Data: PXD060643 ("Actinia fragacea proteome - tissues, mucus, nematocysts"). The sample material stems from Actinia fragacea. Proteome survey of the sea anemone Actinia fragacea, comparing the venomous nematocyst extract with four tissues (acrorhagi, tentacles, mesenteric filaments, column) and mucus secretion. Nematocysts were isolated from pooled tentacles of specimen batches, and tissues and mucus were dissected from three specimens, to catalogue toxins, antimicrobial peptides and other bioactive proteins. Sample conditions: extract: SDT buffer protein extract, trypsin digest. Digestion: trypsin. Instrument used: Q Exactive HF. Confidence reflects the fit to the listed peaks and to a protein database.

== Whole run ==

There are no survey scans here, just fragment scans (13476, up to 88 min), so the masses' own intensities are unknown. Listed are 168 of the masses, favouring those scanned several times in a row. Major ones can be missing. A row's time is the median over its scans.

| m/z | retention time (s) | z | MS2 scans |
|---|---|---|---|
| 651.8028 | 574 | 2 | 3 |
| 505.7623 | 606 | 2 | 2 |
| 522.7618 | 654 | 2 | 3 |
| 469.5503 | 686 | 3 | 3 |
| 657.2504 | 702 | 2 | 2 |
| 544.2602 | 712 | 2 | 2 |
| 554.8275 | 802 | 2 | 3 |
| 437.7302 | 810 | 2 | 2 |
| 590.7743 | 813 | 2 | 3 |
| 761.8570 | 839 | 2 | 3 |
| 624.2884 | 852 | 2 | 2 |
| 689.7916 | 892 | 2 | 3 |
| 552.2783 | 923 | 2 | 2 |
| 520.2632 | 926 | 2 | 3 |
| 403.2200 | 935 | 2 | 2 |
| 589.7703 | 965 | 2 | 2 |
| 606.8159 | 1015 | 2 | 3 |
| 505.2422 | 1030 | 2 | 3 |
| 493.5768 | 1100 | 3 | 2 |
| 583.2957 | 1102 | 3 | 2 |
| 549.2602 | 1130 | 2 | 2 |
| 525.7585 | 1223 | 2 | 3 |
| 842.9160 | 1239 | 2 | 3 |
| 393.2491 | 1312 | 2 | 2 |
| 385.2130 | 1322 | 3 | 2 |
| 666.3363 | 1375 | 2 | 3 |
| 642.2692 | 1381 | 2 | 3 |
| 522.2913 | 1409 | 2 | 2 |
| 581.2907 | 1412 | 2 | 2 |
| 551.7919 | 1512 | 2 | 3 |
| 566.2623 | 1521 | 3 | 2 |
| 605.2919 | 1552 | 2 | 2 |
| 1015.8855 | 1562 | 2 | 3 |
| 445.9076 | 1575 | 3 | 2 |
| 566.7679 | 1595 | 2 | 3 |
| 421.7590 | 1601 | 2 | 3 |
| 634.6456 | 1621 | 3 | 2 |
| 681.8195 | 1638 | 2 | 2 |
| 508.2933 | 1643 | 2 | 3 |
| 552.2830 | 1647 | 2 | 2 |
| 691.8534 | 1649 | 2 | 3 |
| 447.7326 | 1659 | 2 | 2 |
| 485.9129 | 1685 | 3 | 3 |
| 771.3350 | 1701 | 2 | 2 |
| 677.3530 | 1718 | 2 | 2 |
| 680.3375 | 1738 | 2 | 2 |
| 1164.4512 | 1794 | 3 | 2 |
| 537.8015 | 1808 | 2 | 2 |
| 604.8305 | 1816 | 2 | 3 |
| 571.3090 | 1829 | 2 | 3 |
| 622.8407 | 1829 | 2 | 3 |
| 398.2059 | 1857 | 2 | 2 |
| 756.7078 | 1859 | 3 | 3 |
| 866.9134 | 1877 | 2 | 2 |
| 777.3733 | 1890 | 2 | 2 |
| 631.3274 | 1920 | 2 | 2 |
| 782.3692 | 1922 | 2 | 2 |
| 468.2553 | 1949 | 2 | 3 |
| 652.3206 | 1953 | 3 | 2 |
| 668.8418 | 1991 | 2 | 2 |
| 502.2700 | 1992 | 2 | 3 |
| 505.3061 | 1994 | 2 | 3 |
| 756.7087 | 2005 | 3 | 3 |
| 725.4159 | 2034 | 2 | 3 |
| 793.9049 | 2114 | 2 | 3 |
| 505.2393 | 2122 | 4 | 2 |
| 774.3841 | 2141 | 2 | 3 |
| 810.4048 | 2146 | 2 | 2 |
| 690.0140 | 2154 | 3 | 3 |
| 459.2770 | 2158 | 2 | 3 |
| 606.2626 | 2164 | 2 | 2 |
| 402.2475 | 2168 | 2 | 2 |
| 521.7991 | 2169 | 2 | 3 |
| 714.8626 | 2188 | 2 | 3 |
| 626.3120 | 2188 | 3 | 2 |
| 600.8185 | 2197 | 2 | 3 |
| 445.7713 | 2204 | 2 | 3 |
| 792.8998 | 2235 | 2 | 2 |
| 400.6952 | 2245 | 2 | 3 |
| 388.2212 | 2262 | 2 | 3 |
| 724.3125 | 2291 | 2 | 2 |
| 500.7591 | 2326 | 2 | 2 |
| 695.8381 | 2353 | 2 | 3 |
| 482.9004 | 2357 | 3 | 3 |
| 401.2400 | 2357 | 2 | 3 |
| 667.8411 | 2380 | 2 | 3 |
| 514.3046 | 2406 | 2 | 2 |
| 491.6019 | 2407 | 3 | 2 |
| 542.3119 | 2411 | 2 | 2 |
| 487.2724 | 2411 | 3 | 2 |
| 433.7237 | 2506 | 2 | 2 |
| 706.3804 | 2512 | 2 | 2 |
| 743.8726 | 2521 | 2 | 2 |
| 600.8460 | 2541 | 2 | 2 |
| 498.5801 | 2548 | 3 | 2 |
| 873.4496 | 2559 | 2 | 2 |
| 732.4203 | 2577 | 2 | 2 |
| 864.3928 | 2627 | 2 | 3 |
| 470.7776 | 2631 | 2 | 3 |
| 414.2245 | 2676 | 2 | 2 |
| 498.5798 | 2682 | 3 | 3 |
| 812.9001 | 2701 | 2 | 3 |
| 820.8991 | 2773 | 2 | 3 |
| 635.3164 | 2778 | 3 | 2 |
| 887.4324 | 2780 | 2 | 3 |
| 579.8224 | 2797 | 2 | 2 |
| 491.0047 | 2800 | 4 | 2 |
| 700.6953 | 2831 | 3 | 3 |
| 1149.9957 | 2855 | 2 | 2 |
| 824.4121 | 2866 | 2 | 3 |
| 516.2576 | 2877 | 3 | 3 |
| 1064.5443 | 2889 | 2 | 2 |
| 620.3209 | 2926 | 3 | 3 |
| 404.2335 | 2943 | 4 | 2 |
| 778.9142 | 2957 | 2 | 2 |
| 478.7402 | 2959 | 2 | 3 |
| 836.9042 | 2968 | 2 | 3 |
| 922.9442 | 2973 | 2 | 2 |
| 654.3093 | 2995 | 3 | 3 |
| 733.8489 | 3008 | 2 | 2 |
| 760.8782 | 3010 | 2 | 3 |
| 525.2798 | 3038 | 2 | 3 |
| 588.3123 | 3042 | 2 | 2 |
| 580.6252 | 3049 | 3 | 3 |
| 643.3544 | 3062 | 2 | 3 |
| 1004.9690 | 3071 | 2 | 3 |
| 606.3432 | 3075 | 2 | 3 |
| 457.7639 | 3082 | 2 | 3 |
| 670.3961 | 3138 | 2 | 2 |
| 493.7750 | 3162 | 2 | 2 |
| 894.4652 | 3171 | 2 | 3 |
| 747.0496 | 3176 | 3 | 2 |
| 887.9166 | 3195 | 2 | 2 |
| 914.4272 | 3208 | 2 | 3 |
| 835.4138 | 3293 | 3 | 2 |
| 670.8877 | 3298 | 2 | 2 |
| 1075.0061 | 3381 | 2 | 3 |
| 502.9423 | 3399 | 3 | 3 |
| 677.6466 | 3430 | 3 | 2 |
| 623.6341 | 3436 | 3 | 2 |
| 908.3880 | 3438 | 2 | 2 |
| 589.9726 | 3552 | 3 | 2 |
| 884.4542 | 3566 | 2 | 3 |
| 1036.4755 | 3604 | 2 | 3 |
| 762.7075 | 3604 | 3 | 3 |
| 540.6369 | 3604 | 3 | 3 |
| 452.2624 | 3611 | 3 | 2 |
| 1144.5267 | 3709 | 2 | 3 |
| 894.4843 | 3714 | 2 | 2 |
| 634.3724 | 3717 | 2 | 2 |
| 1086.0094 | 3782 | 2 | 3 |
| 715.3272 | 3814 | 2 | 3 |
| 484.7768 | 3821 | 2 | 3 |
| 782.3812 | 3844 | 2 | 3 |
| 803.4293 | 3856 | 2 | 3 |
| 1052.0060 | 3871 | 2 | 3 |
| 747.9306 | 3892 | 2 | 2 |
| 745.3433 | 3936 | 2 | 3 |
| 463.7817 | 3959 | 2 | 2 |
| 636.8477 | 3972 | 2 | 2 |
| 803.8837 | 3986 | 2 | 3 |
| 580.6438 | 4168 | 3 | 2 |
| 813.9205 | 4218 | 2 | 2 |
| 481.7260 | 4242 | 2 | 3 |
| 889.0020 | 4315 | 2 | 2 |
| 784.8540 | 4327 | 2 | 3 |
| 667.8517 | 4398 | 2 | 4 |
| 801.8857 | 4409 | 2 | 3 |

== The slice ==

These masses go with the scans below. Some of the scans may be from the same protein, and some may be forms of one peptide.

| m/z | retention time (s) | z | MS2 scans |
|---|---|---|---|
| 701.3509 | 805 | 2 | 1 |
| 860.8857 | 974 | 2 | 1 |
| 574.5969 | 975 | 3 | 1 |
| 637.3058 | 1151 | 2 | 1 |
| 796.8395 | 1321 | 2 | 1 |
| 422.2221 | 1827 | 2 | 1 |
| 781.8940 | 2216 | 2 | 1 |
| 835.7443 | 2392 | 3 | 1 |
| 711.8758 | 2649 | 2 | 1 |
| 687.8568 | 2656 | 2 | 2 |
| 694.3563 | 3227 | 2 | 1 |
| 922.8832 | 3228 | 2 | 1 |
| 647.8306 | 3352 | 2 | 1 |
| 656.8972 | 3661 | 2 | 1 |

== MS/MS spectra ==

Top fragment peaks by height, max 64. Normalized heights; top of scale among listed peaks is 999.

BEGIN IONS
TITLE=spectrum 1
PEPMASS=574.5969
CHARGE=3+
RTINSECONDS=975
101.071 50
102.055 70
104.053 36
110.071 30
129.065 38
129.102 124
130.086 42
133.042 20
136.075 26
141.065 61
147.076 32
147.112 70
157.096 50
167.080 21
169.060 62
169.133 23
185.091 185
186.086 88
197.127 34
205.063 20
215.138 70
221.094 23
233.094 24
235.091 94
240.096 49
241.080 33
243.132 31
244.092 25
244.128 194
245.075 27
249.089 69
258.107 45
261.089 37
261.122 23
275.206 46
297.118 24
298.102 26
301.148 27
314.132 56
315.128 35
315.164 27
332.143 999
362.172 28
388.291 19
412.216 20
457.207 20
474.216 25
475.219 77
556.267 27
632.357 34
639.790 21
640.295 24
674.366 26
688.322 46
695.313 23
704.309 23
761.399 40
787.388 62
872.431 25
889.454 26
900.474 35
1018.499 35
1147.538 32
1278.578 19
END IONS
Suggested sequence: ANEQMEEQEDEIKK as its M+1 isotope
Confidence in the match: 99%
Source protein: Cilia- and flagella-associated protein 45 (LOC116301464, A0A6P8IHS9, Actinia tenebrosa)
Identified fragments: 129.10 (y1-18), 186.09 (b2), 102.06 (immonium E), 147.11 (y1), 169.06 (b2-17), 101.07 (immonium Q), 275.21 (y2), 130.09 (y1-17), 761.40 (y6), 104.05 (immonium M), 315.13 (b3), 1018.50 (y8), 632.36 (y5), 1147.54 (y9), 298.10 (b3-17), 889.45 (y7), 872.43 (y7-17), 640.30 (y10^2+ isotope), 297.12 (b3-18), 695.31 (y11-17^2+), 639.79 (y10^2+), 1278.58 (y10), 388.29 (y3)

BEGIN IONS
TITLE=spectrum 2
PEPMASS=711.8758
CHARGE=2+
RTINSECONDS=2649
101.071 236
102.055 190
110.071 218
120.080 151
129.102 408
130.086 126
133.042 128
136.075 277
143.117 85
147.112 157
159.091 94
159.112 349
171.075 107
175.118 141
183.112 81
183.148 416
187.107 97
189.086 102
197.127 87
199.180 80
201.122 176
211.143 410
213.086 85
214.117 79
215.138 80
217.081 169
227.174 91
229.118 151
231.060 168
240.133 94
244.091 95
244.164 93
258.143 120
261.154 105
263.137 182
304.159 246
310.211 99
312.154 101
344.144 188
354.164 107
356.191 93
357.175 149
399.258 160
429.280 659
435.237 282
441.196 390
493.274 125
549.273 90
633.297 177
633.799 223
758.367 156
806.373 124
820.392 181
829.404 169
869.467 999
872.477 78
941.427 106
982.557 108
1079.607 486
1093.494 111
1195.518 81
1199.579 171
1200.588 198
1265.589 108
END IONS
Suggested sequence: DDLPLPLDDPGKK
Confidence in the match: 99%
Source protein: LOW QUALITY PROTEIN: MAM and LDL-receptor class A domain-containing protein 2-like (LOC116291549, A0A6P8HPJ0, Actinia tenebrosa)
Identified fragments: 869.47 (y8), 429.28 (y4), 1079.61 (y10), 129.10 (y1-18), 441.20 (b4), 435.24 (y8^2+), 344.14 (b3), 231.06 (b2), 147.11 (y1), 130.09 (y1-17), 982.56 (y9)

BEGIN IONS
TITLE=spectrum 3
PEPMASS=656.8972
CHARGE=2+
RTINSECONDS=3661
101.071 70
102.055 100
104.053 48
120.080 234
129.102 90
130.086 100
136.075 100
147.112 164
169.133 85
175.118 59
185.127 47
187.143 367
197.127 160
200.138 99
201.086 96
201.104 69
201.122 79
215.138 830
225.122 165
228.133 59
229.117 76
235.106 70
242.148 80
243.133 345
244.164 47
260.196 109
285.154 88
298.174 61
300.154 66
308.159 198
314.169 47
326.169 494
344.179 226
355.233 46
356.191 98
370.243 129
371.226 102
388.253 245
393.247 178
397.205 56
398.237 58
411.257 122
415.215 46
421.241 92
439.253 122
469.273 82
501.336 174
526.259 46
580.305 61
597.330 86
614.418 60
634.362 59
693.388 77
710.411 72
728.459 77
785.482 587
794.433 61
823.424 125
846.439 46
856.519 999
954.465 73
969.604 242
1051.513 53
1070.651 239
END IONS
Suggested sequence: ELTIAGNLIQIK
Confidence in the match: 99%
Source protein: Uncharacterized protein LOC116295612 (LOC116295612, A0A6P8I3E8, Actinia tenebrosa)
Identified fragments: 856.52 (y8), 215.14 (a2), 785.48 (y7), 326.17 (b3-18), 243.13 (b2), 388.25 (y3), 969.60 (y9), 1070.65 (y10), 344.18 (b3), 393.25 (y7^2+), 501.34 (y4), 225.12 (b2-18), 147.11 (y1), 370.24 (y3-18), 439.25 (b4-18), 260.20 (y2), 371.23 (y3-17), 102.06 (a1), 130.09 (y1-17), 200.14 (internal NL-28), 356.19 (internal IAGN), 129.10 (y1-18), 285.15 (internal GNL), 469.27 (internal NLIQ), 242.15 (internal IQ), 728.46 (y6), 101.07 (immonium Q), 794.43 (b8-18), 614.42 (y5), 228.13 (internal NL), 398.24 (internal GNLI), 185.13 (internal IA), 355.23 (internal LIQ)

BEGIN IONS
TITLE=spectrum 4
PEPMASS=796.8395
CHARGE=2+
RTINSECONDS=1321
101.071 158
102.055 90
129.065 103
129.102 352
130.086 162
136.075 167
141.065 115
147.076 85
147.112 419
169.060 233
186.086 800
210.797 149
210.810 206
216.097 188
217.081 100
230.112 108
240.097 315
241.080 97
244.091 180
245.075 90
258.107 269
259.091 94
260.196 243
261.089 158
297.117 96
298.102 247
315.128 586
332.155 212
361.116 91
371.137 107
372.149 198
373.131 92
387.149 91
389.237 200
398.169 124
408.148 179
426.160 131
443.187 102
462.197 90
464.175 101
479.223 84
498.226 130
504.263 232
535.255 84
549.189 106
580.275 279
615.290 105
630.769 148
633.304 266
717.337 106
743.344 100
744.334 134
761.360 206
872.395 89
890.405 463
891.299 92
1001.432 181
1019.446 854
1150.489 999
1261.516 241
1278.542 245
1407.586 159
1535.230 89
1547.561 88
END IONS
Suggested sequence: ANEQMEEQEDEIK
Confidence in the match: 99%
Source protein: Cilia- and flagella-associated protein 45 (LOC116301464, A0A6P8IHS9, Actinia tenebrosa)
Identified fragments: 1150.49 (y9), 1019.45 (y8), 186.09 (b2), 315.13 (b3), 890.41 (y7), 147.11 (y1), 129.10 (y1-18), 240.10 (internal EQ-18), 258.11 (internal EQ), 633.30 (y5), 298.10 (b3-17), 1278.54 (y10), 260.20 (y2), 1261.52 (y10-17), 169.06 (b2-17), 504.26 (y4), 761.36 (y6), 389.24 (y3), 372.15 (internal NEQ), 216.10 (internal NE-28), 1001.43 (y8-18), 244.09 (internal NE), 130.09 (y1-17), 1407.59 (y11), 261.09 (internal ME), 101.07 (immonium Q), 630.77 (y10-18^2+), 744.33 (y6-17), 426.16 (b4-17), 230.11 (internal EQ-28), 615.29 (y5-18), 443.19 (b4), 217.08 (internal ED-28), 241.08 (internal EE-18), 297.12 (b3-18), 259.09 (internal EE), 373.13 (internal QED), 387.15 (internal EEQ), 245.08 (internal ED), 102.06 (immonium E), 872.40 (y7-18)

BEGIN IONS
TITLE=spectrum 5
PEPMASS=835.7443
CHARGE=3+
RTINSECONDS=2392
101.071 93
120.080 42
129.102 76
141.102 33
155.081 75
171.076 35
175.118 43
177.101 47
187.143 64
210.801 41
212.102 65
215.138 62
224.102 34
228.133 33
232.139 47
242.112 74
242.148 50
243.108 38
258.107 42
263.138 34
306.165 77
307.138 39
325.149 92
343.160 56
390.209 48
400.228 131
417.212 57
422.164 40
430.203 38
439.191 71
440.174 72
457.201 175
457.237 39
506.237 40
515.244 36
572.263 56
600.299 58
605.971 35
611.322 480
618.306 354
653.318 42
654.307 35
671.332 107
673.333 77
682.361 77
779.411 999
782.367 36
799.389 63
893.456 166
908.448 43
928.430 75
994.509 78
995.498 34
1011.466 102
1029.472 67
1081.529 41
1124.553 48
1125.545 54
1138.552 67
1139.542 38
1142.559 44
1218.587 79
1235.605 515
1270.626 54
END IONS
Suggested sequence: LTNQDVQETLQPGSTNPAPNPAGR
Confidence in the match: 90%
Source protein: Uncharacterized protein LOC116295612 (LOC116295612, A0A6P8I3E8, Actinia tenebrosa)
Identified fragments: 779.41 (y8), 1235.61 (y13), 611.32 (y6), 618.31 (y13^2+), 457.20 (internal NQDV), 893.46 (y9), 400.23 (y4), 671.33 (b6), 1011.47 (b9-18), 101.07 (immonium Q), 1218.59 (y13-17), 994.51 (y10), 306.17 (y6^2+), 682.36 (y7), 673.33 (y14-18^2+), 928.43 (b8), 155.08 (internal PG), 242.11 (internal PGS), 1029.47 (b9), 1138.55 (y12), 212.10 (internal NP), 187.14 (a2), 799.39 (b7), 215.14 (b2), 343.16 (internal QDV), 572.26 (b5), 1125.55 (b10-17), 1270.63 (b11), 242.15 (internal LQ), 1124.55 (b10-18), 390.21 (y8^2+), 232.14 (y2), 1142.56 (b10), 175.12 (y1), 258.11 (internal QE), 653.32 (b6-18), 1081.53 (y11), 457.24 (b4), 243.11 (internal NQ), 782.37 (b7-17), 654.31 (b6-17), 224.10 (internal PGS-18), 228.13 (internal VQ)

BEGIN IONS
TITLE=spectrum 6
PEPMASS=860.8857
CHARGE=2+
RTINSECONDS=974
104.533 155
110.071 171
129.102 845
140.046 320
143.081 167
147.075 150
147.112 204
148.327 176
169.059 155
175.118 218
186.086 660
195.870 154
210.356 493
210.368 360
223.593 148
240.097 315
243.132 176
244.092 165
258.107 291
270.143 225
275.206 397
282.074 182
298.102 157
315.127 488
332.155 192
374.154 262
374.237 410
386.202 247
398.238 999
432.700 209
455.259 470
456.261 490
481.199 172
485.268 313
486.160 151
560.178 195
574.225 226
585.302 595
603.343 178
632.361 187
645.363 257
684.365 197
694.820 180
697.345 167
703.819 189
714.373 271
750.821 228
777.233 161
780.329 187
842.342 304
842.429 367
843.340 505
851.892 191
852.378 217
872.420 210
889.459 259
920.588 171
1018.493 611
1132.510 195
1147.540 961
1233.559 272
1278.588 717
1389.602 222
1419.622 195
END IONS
Compared with scan 4, the neutral mass is about 128.09 Da heavier. Shared peaks include that scan's b2, b3 and y1. Moved by the same mass: that scan's y4 to 632.36 (y5 here), y6 to 889.46 (y7 here), y7 to 1018.49 (y8 here), y8 to 1147.54 (y9 here), y9 to 1278.59 (y10 here).
Suggested sequence: ANEQMEEQEDEIKK
Confidence in the match: 99%
Source protein: Cilia- and flagella-associated protein 45 (LOC116301464, A0A6P8IHS9, Actinia tenebrosa)
Identified fragments: 1147.54 (y9), 129.10 (y1-18), 1278.59 (y10), 186.09 (b2), 1018.49 (y8), 315.13 (b3), 275.21 (y2), 889.46 (y7), 574.23 (b5), 1389.60 (y11-17), 852.38 (parent-17^2+), 147.11 (y1), 703.82 (y11^2+), 632.36 (y5), 694.82 (y11-18^2+), 298.10 (b3-17), 169.06 (b2-17)

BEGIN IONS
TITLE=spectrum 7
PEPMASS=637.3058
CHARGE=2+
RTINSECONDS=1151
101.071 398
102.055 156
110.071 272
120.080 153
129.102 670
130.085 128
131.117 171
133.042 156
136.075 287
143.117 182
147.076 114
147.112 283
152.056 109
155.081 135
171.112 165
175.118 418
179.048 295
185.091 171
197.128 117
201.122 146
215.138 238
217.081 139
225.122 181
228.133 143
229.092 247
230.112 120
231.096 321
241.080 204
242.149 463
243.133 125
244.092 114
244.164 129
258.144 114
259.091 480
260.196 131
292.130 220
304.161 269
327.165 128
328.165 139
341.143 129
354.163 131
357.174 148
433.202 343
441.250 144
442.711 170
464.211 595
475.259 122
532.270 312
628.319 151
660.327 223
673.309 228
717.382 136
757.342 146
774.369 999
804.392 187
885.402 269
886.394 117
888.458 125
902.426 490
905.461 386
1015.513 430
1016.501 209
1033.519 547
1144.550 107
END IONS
Suggested sequence: EELQNQVEER
Confidence in the match: 99%
Source protein: Cilia- and flagella-associated protein 45 (LOC116301464, A0A6P8IHS9, Actinia tenebrosa)
Identified fragments: 774.37 (y6), 902.43 (y7), 259.09 (b2), 1015.51 (y8), 175.12 (y1), 101.07 (immonium Q), 433.20 (y3), 231.10 (a2), 532.27 (y4), 304.16 (y2), 885.40 (y7-17), 660.33 (y5), 241.08 (b2-18), 442.71 (y7-18^2+), 102.06 (a1), 357.17 (internal QVE), 757.34 (y6-17), 354.16 (b3-18), 1144.55 (y9)

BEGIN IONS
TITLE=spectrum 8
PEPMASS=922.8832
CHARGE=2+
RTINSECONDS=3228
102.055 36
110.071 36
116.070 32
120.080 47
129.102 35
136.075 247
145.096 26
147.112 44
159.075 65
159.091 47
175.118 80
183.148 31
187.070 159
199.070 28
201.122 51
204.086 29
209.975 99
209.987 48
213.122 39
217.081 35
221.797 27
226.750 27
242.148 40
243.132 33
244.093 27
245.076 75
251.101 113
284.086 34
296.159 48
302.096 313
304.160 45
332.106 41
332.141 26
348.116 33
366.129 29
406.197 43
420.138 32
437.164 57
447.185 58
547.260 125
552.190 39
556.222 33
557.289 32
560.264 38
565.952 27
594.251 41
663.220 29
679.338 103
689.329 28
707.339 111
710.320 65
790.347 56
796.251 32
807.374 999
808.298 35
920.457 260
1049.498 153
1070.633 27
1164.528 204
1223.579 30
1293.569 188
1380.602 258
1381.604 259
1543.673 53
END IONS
Suggested sequence: GEDYSEDELPYGWER
Confidence in the match: 99%
Source protein: Membrane-associated guanylate kinase, WW and PDZ domain-containing protein 3-like (LOC116295259, A0A6P8HTZ1, Actinia tenebrosa)
Identified fragments: 807.37 (y6), 302.10 (b3), 920.46 (y7), 1381.60 (y11 isotope), 1380.60 (y11), 136.08 (immonium Y), 1164.53 (y9), 1293.57 (y10), 187.07 (b2), 1049.50 (y8), 547.26 (y4), 251.10 (internal YS), 175.12 (y1), 245.08 (internal ED), 710.32 (y5), 159.08 (a2), 790.35 (y6-17), 1543.67 (y12), 159.09 (immonium W), 304.16 (y2), 332.11 (internal SED), 552.19 (b5), 102.06 (immonium E), 217.08 (internal SE), 284.09 (b3-18), 243.13 (internal EL), 348.12 (internal DYS-18), 366.13 (internal DYS), 663.22 (b6-18), 199.07 (internal SE-18)

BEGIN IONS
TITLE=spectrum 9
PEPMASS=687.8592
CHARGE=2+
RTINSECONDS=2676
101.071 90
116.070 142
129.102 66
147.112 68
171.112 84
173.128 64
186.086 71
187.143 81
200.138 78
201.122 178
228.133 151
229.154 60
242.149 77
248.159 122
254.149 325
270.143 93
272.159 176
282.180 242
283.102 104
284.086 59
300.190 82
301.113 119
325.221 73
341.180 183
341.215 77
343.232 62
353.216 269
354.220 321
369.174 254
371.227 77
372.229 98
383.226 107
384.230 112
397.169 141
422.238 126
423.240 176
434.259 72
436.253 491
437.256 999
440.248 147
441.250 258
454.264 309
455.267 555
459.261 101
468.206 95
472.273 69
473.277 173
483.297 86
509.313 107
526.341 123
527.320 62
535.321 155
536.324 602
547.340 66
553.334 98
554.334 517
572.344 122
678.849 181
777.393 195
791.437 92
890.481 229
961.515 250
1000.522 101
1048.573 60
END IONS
Suggested sequence: QGDIAIDDISVTK
Confidence in the match: 99%
Source protein: LOW QUALITY PROTEIN: MAM and LDL-receptor class A domain-containing protein 2-like (LOC116291549, A0A6P8HPJ0, Actinia tenebrosa)
Identified fragments: 961.52 (y9), 890.48 (y8), 777.39 (y7), 678.85 (parent-18^2+), 397.17 (b4-17), 248.16 (y2), 301.11 (b3), 283.10 (b3-18), 468.21 (b5-17), 101.07 (a1), 434.26 (y4), 186.09 (b2), 147.11 (y1), 129.10 (y1-18), 547.34 (y5), 284.09 (b3-17)

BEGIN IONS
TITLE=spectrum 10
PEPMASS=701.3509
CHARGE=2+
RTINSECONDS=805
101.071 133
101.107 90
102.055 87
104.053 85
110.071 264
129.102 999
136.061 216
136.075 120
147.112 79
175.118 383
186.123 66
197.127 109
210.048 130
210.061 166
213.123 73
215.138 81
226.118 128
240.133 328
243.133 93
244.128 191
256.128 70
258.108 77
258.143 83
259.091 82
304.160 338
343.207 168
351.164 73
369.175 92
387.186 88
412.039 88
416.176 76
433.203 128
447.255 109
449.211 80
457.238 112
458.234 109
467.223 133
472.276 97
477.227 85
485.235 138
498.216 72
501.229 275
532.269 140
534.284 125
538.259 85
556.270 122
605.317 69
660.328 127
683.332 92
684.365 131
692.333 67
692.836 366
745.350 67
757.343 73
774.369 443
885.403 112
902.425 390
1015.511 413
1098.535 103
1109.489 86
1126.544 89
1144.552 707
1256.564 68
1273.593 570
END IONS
Compared with scan 7, the neutral mass is about 128.09 Da heavier. The peaks in common include that scan's y2, y3, y4, y5, y6, y7, y8 and y9. Moved by the same mass: that scan's b2 to 387.19 (b3 here).
Suggested sequence: KEELQNQVEER
Confidence in the match: 99%
Source protein: Cilia- and flagella-associated protein 45 (LOC116301464, A0A6P8IHS9, Actinia tenebrosa)
Identified fragments: 1144.55 (y9), 1273.59 (y10), 774.37 (y6), 1015.51 (y8), 902.43 (y7), 175.12 (y1), 692.84 (parent-17^2+), 304.16 (y2), 240.13 (b2-18), 532.27 (y4), 485.24 (internal ELQN), 101.07 (immonium Q), 433.20 (y3), 660.33 (y5), 885.40 (y7-17), 1098.54 (b9), 243.13 (internal EL), 369.18 (b3-18), 101.11 (a1), 1126.54 (y9-18), 387.19 (b3), 102.06 (immonium E), 258.14 (b2), 259.09 (internal EE), 215.14 (internal EL-28), 416.18 (y3-17), 757.34 (y6-17), 1256.56 (y10-17)

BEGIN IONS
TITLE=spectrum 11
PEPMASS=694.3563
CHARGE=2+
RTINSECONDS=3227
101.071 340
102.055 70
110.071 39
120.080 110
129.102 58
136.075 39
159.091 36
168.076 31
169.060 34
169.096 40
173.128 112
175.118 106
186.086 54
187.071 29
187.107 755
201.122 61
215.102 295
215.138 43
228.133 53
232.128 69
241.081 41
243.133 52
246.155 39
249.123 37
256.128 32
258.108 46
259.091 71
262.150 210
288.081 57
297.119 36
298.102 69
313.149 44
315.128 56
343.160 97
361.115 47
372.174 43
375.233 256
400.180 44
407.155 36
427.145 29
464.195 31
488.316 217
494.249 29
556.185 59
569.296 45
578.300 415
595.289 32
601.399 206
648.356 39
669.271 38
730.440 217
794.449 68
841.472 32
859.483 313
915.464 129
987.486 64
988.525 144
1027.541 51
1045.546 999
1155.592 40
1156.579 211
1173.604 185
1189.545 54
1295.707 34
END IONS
Suggested sequence: DVQGEEELLLSR
Confidence in the match: 99%
Source protein: Cilia- and flagella-associated protein 45 (LOC116301464, A0A6P8IHS9, Actinia tenebrosa)
Identified fragments: 1045.55 (y9), 187.11 (a2), 578.30 (y10-18^2+), 101.07 (immonium Q), 859.48 (y7), 215.10 (b2), 375.23 (y3), 730.44 (y6), 488.32 (y4), 1156.58 (y10-17), 262.15 (y2), 601.40 (y5), 1173.60 (y10), 988.53 (y8), 173.13 (internal LS-28), 175.12 (y1), 343.16 (b3), 259.09 (internal EE), 102.06 (immonium E), 201.12 (internal LS), 315.13 (internal QGE), 186.09 (internal QG), 228.13 (internal VQ), 243.13 (internal EL), 1027.54 (y9-18), 400.18 (b4), 215.14 (internal EL-28), 372.17 (internal EEL), 241.08 (internal EE-18), 1155.59 (y10-18), 297.12 (internal QGE-18), 169.06 (internal GE-18), 841.47 (y7-18), 187.07 (internal GE)

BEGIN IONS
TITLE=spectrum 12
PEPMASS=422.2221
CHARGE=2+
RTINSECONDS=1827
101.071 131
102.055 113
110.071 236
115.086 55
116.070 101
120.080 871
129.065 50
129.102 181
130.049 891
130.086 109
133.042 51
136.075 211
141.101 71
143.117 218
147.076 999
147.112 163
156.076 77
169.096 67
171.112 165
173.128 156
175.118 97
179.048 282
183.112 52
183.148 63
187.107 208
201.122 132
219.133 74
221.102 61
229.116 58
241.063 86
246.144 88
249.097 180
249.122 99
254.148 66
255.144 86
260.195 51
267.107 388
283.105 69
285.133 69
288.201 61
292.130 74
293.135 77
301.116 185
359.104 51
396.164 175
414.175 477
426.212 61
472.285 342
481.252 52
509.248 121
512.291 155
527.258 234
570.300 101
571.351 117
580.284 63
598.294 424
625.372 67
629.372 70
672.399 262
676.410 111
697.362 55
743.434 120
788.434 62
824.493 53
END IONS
Suggested sequence: EHFLAVQ
Confidence in the match: 95%
Source protein: Cilia- and flagella-associated protein 45 (LOC116301464, A0A6P8IHS9, Actinia tenebrosa)
Identified fragments: 147.08 (y1), 130.05 (y1-17), 120.08 (immonium F), 414.18 (b3), 598.29 (b5), 267.11 (b2), 110.07 (immonium H), 527.26 (b4), 143.12 (internal AV-28), 249.10 (b2-18), 396.16 (b3-18), 171.11 (internal AV), 101.07 (immonium Q), 509.25 (b4-18), 102.06 (a1), 570.30 (a5), 246.14 (y2), 285.13 (internal HF), 580.28 (b5-18), 229.12 (y2-17), 697.36 (b6), 129.07 (y1-18)

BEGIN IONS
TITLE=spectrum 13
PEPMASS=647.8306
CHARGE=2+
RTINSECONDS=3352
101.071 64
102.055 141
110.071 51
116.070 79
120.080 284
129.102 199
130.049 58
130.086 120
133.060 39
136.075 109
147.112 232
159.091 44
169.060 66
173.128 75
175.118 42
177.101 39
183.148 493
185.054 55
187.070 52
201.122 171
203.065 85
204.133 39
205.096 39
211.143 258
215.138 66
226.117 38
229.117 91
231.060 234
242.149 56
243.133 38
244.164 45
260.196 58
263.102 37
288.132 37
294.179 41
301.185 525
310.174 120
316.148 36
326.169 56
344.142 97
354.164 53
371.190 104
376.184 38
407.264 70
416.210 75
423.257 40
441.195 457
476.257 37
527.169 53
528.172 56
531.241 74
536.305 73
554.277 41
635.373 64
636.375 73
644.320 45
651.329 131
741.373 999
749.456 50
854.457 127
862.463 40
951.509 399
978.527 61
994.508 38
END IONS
Relative to scan 2, this peptide measures about 128.09 Da lighter. The peaks in common include that scan's b2, b3, b4 and y1. Shifted by that mass, divided by the ion's charge: scan 2's y4 to 301.19 (y3 here), y8 to 741.37 (y7 here), y8^2+ to 371.19 (y7^2+ here), y9 to 854.46 (y8 here), y10 to 951.51 (y9 here).
Suggested sequence: DDLPLPLDDPGK
Confidence in the match: 99%
Source protein: LOW QUALITY PROTEIN: MAM and LDL-receptor class A domain-containing protein 2-like (LOC116291549, A0A6P8HPJ0, Actinia tenebrosa)
Identified fragments: 741.37 (y7), 301.19 (y3), 183.15 (internal LP-28), 441.20 (b4), 951.51 (y9), 211.14 (internal LP), 231.06 (b2), 147.11 (y1), 129.10 (y1-18), 201.12 (internal DL-28), 651.33 (b6), 854.46 (y8), 130.09 (y1-17), 371.19 (y7^2+), 344.14 (b3), 229.12 (internal DL), 203.07 (a2), 416.21 (y4), 531.24 (y5), 536.31 (internal PLPLD), 326.17 (internal DLP), 644.32 (y6), 554.28 (b5), 204.13 (y2), 476.26 (y9^2+), 316.15 (a3)

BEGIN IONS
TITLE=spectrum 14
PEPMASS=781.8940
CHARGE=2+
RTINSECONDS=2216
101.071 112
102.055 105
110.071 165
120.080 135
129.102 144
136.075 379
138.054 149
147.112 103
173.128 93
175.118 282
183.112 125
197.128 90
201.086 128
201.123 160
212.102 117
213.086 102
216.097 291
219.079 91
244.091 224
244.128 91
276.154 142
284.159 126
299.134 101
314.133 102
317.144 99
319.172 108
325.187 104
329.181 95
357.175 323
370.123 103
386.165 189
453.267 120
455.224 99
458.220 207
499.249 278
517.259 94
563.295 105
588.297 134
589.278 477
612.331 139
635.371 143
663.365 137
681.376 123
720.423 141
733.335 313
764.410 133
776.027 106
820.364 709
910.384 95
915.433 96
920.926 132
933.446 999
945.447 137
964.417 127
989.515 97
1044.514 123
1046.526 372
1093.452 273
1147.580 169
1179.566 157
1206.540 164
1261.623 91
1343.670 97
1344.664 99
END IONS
Suggested sequence: ISTNTILSGSPTDEK
Confidence in the match: 90%
Source protein: Phosphate transporter (LOC116293182, A0A6P8HL00, Actinia tenebrosa)
Identified fragments: 933.45 (y9), 820.36 (y8), 589.28 (y5), 1046.53 (y10), 733.34 (y7), 216.10 (internal TN), 499.25 (b5-18), 458.22 (y9-18^2+), 1147.58 (y11), 201.12 (b2), 129.10 (y1-18), 276.15 (y2), 612.33 (b6-18), 284.16 (b3-18), 183.11 (b2-18), 102.06 (immonium E), 147.11 (y1), 314.13 (internal PTD), 299.13 (internal TNT-18), 1344.66 (y13-18), 317.14 (internal TNT), 915.43 (y9-18), 329.18 (internal NTI), 517.26 (b5), 173.13 (a2), 1261.62 (y12)

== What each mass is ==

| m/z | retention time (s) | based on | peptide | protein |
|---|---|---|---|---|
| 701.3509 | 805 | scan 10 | KEELQNQVEER | Cilia- and flagella-associated protein 45 (A0A6P8IHS9) |
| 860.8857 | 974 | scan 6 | ANEQMEEQEDEIKK | Cilia- and flagella-associated protein 45 (A0A6P8IHS9) |
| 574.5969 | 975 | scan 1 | ANEQMEEQEDEIKK as its M+1 isotope | Cilia- and flagella-associated protein 45 (A0A6P8IHS9) |
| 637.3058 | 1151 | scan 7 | EELQNQVEER | Cilia- and flagella-associated protein 45 (A0A6P8IHS9) |
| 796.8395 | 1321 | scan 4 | ANEQMEEQEDEIK | Cilia- and flagella-associated protein 45 (A0A6P8IHS9) |
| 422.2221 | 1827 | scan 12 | EHFLAVQ | Cilia- and flagella-associated protein 45 (A0A6P8IHS9) |
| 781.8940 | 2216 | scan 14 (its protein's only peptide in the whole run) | ISTNTILSGSPTDEK | Phosphate transporter (A0A6P8HL00) (rests on one peptide) |
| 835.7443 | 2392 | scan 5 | LTNQDVQETLQPGSTNPAPNPAGR | Uncharacterized protein LOC116295612 (A0A6P8I3E8) |
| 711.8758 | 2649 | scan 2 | DDLPLPLDDPGKK | LOW QUALITY PROTEIN: MAM and LDL-receptor class A domain-containing protein 2-like (A0A6P8HPJ0) |
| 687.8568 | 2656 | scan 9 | QGDIAIDDISVTK | LOW QUALITY PROTEIN: MAM and LDL-receptor class A domain-containing protein 2-like (A0A6P8HPJ0) |
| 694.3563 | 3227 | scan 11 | DVQGEEELLLSR | Cilia- and flagella-associated protein 45 (A0A6P8IHS9) |
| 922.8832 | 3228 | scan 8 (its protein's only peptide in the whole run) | GEDYSEDELPYGWER | Membrane-associated guanylate kinase, WW and PDZ domain-containing protein 3-like (A0A6P8HTZ1) (rests on one peptide) |
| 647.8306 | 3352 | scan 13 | DDLPLPLDDPGK | LOW QUALITY PROTEIN: MAM and LDL-receptor class A domain-containing protein 2-like (A0A6P8HPJ0) |
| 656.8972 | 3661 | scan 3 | ELTIAGNLIQIK | Uncharacterized protein LOC116295612 (A0A6P8I3E8) |

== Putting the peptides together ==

- Scans 1, 4, 6, 7, 10, 11 and 12: 6 peptides of Cilia- and flagella-associated protein 45 (LOC116301464, A0A6P8IHS9, Actinia tenebrosa). These scans cover residues 49-60, 135-145, 180-193 and 432-438 of its 553 residues.
- Scans 2, 9 and 13: 3 peptides of LOW QUALITY PROTEIN: MAM and LDL-receptor class A domain-containing protein 2-like (LOC116291549, A0A6P8HPJ0, Actinia tenebrosa). These scans cover residues 384-396 and 534-546 of its 1138 residues.
- Scans 3 and 5: 2 peptides of Uncharacterized protein LOC116295612 (LOC116295612, A0A6P8I3E8, Actinia tenebrosa). These scans cover residues 69-80 and 94-117 of its 195 residues.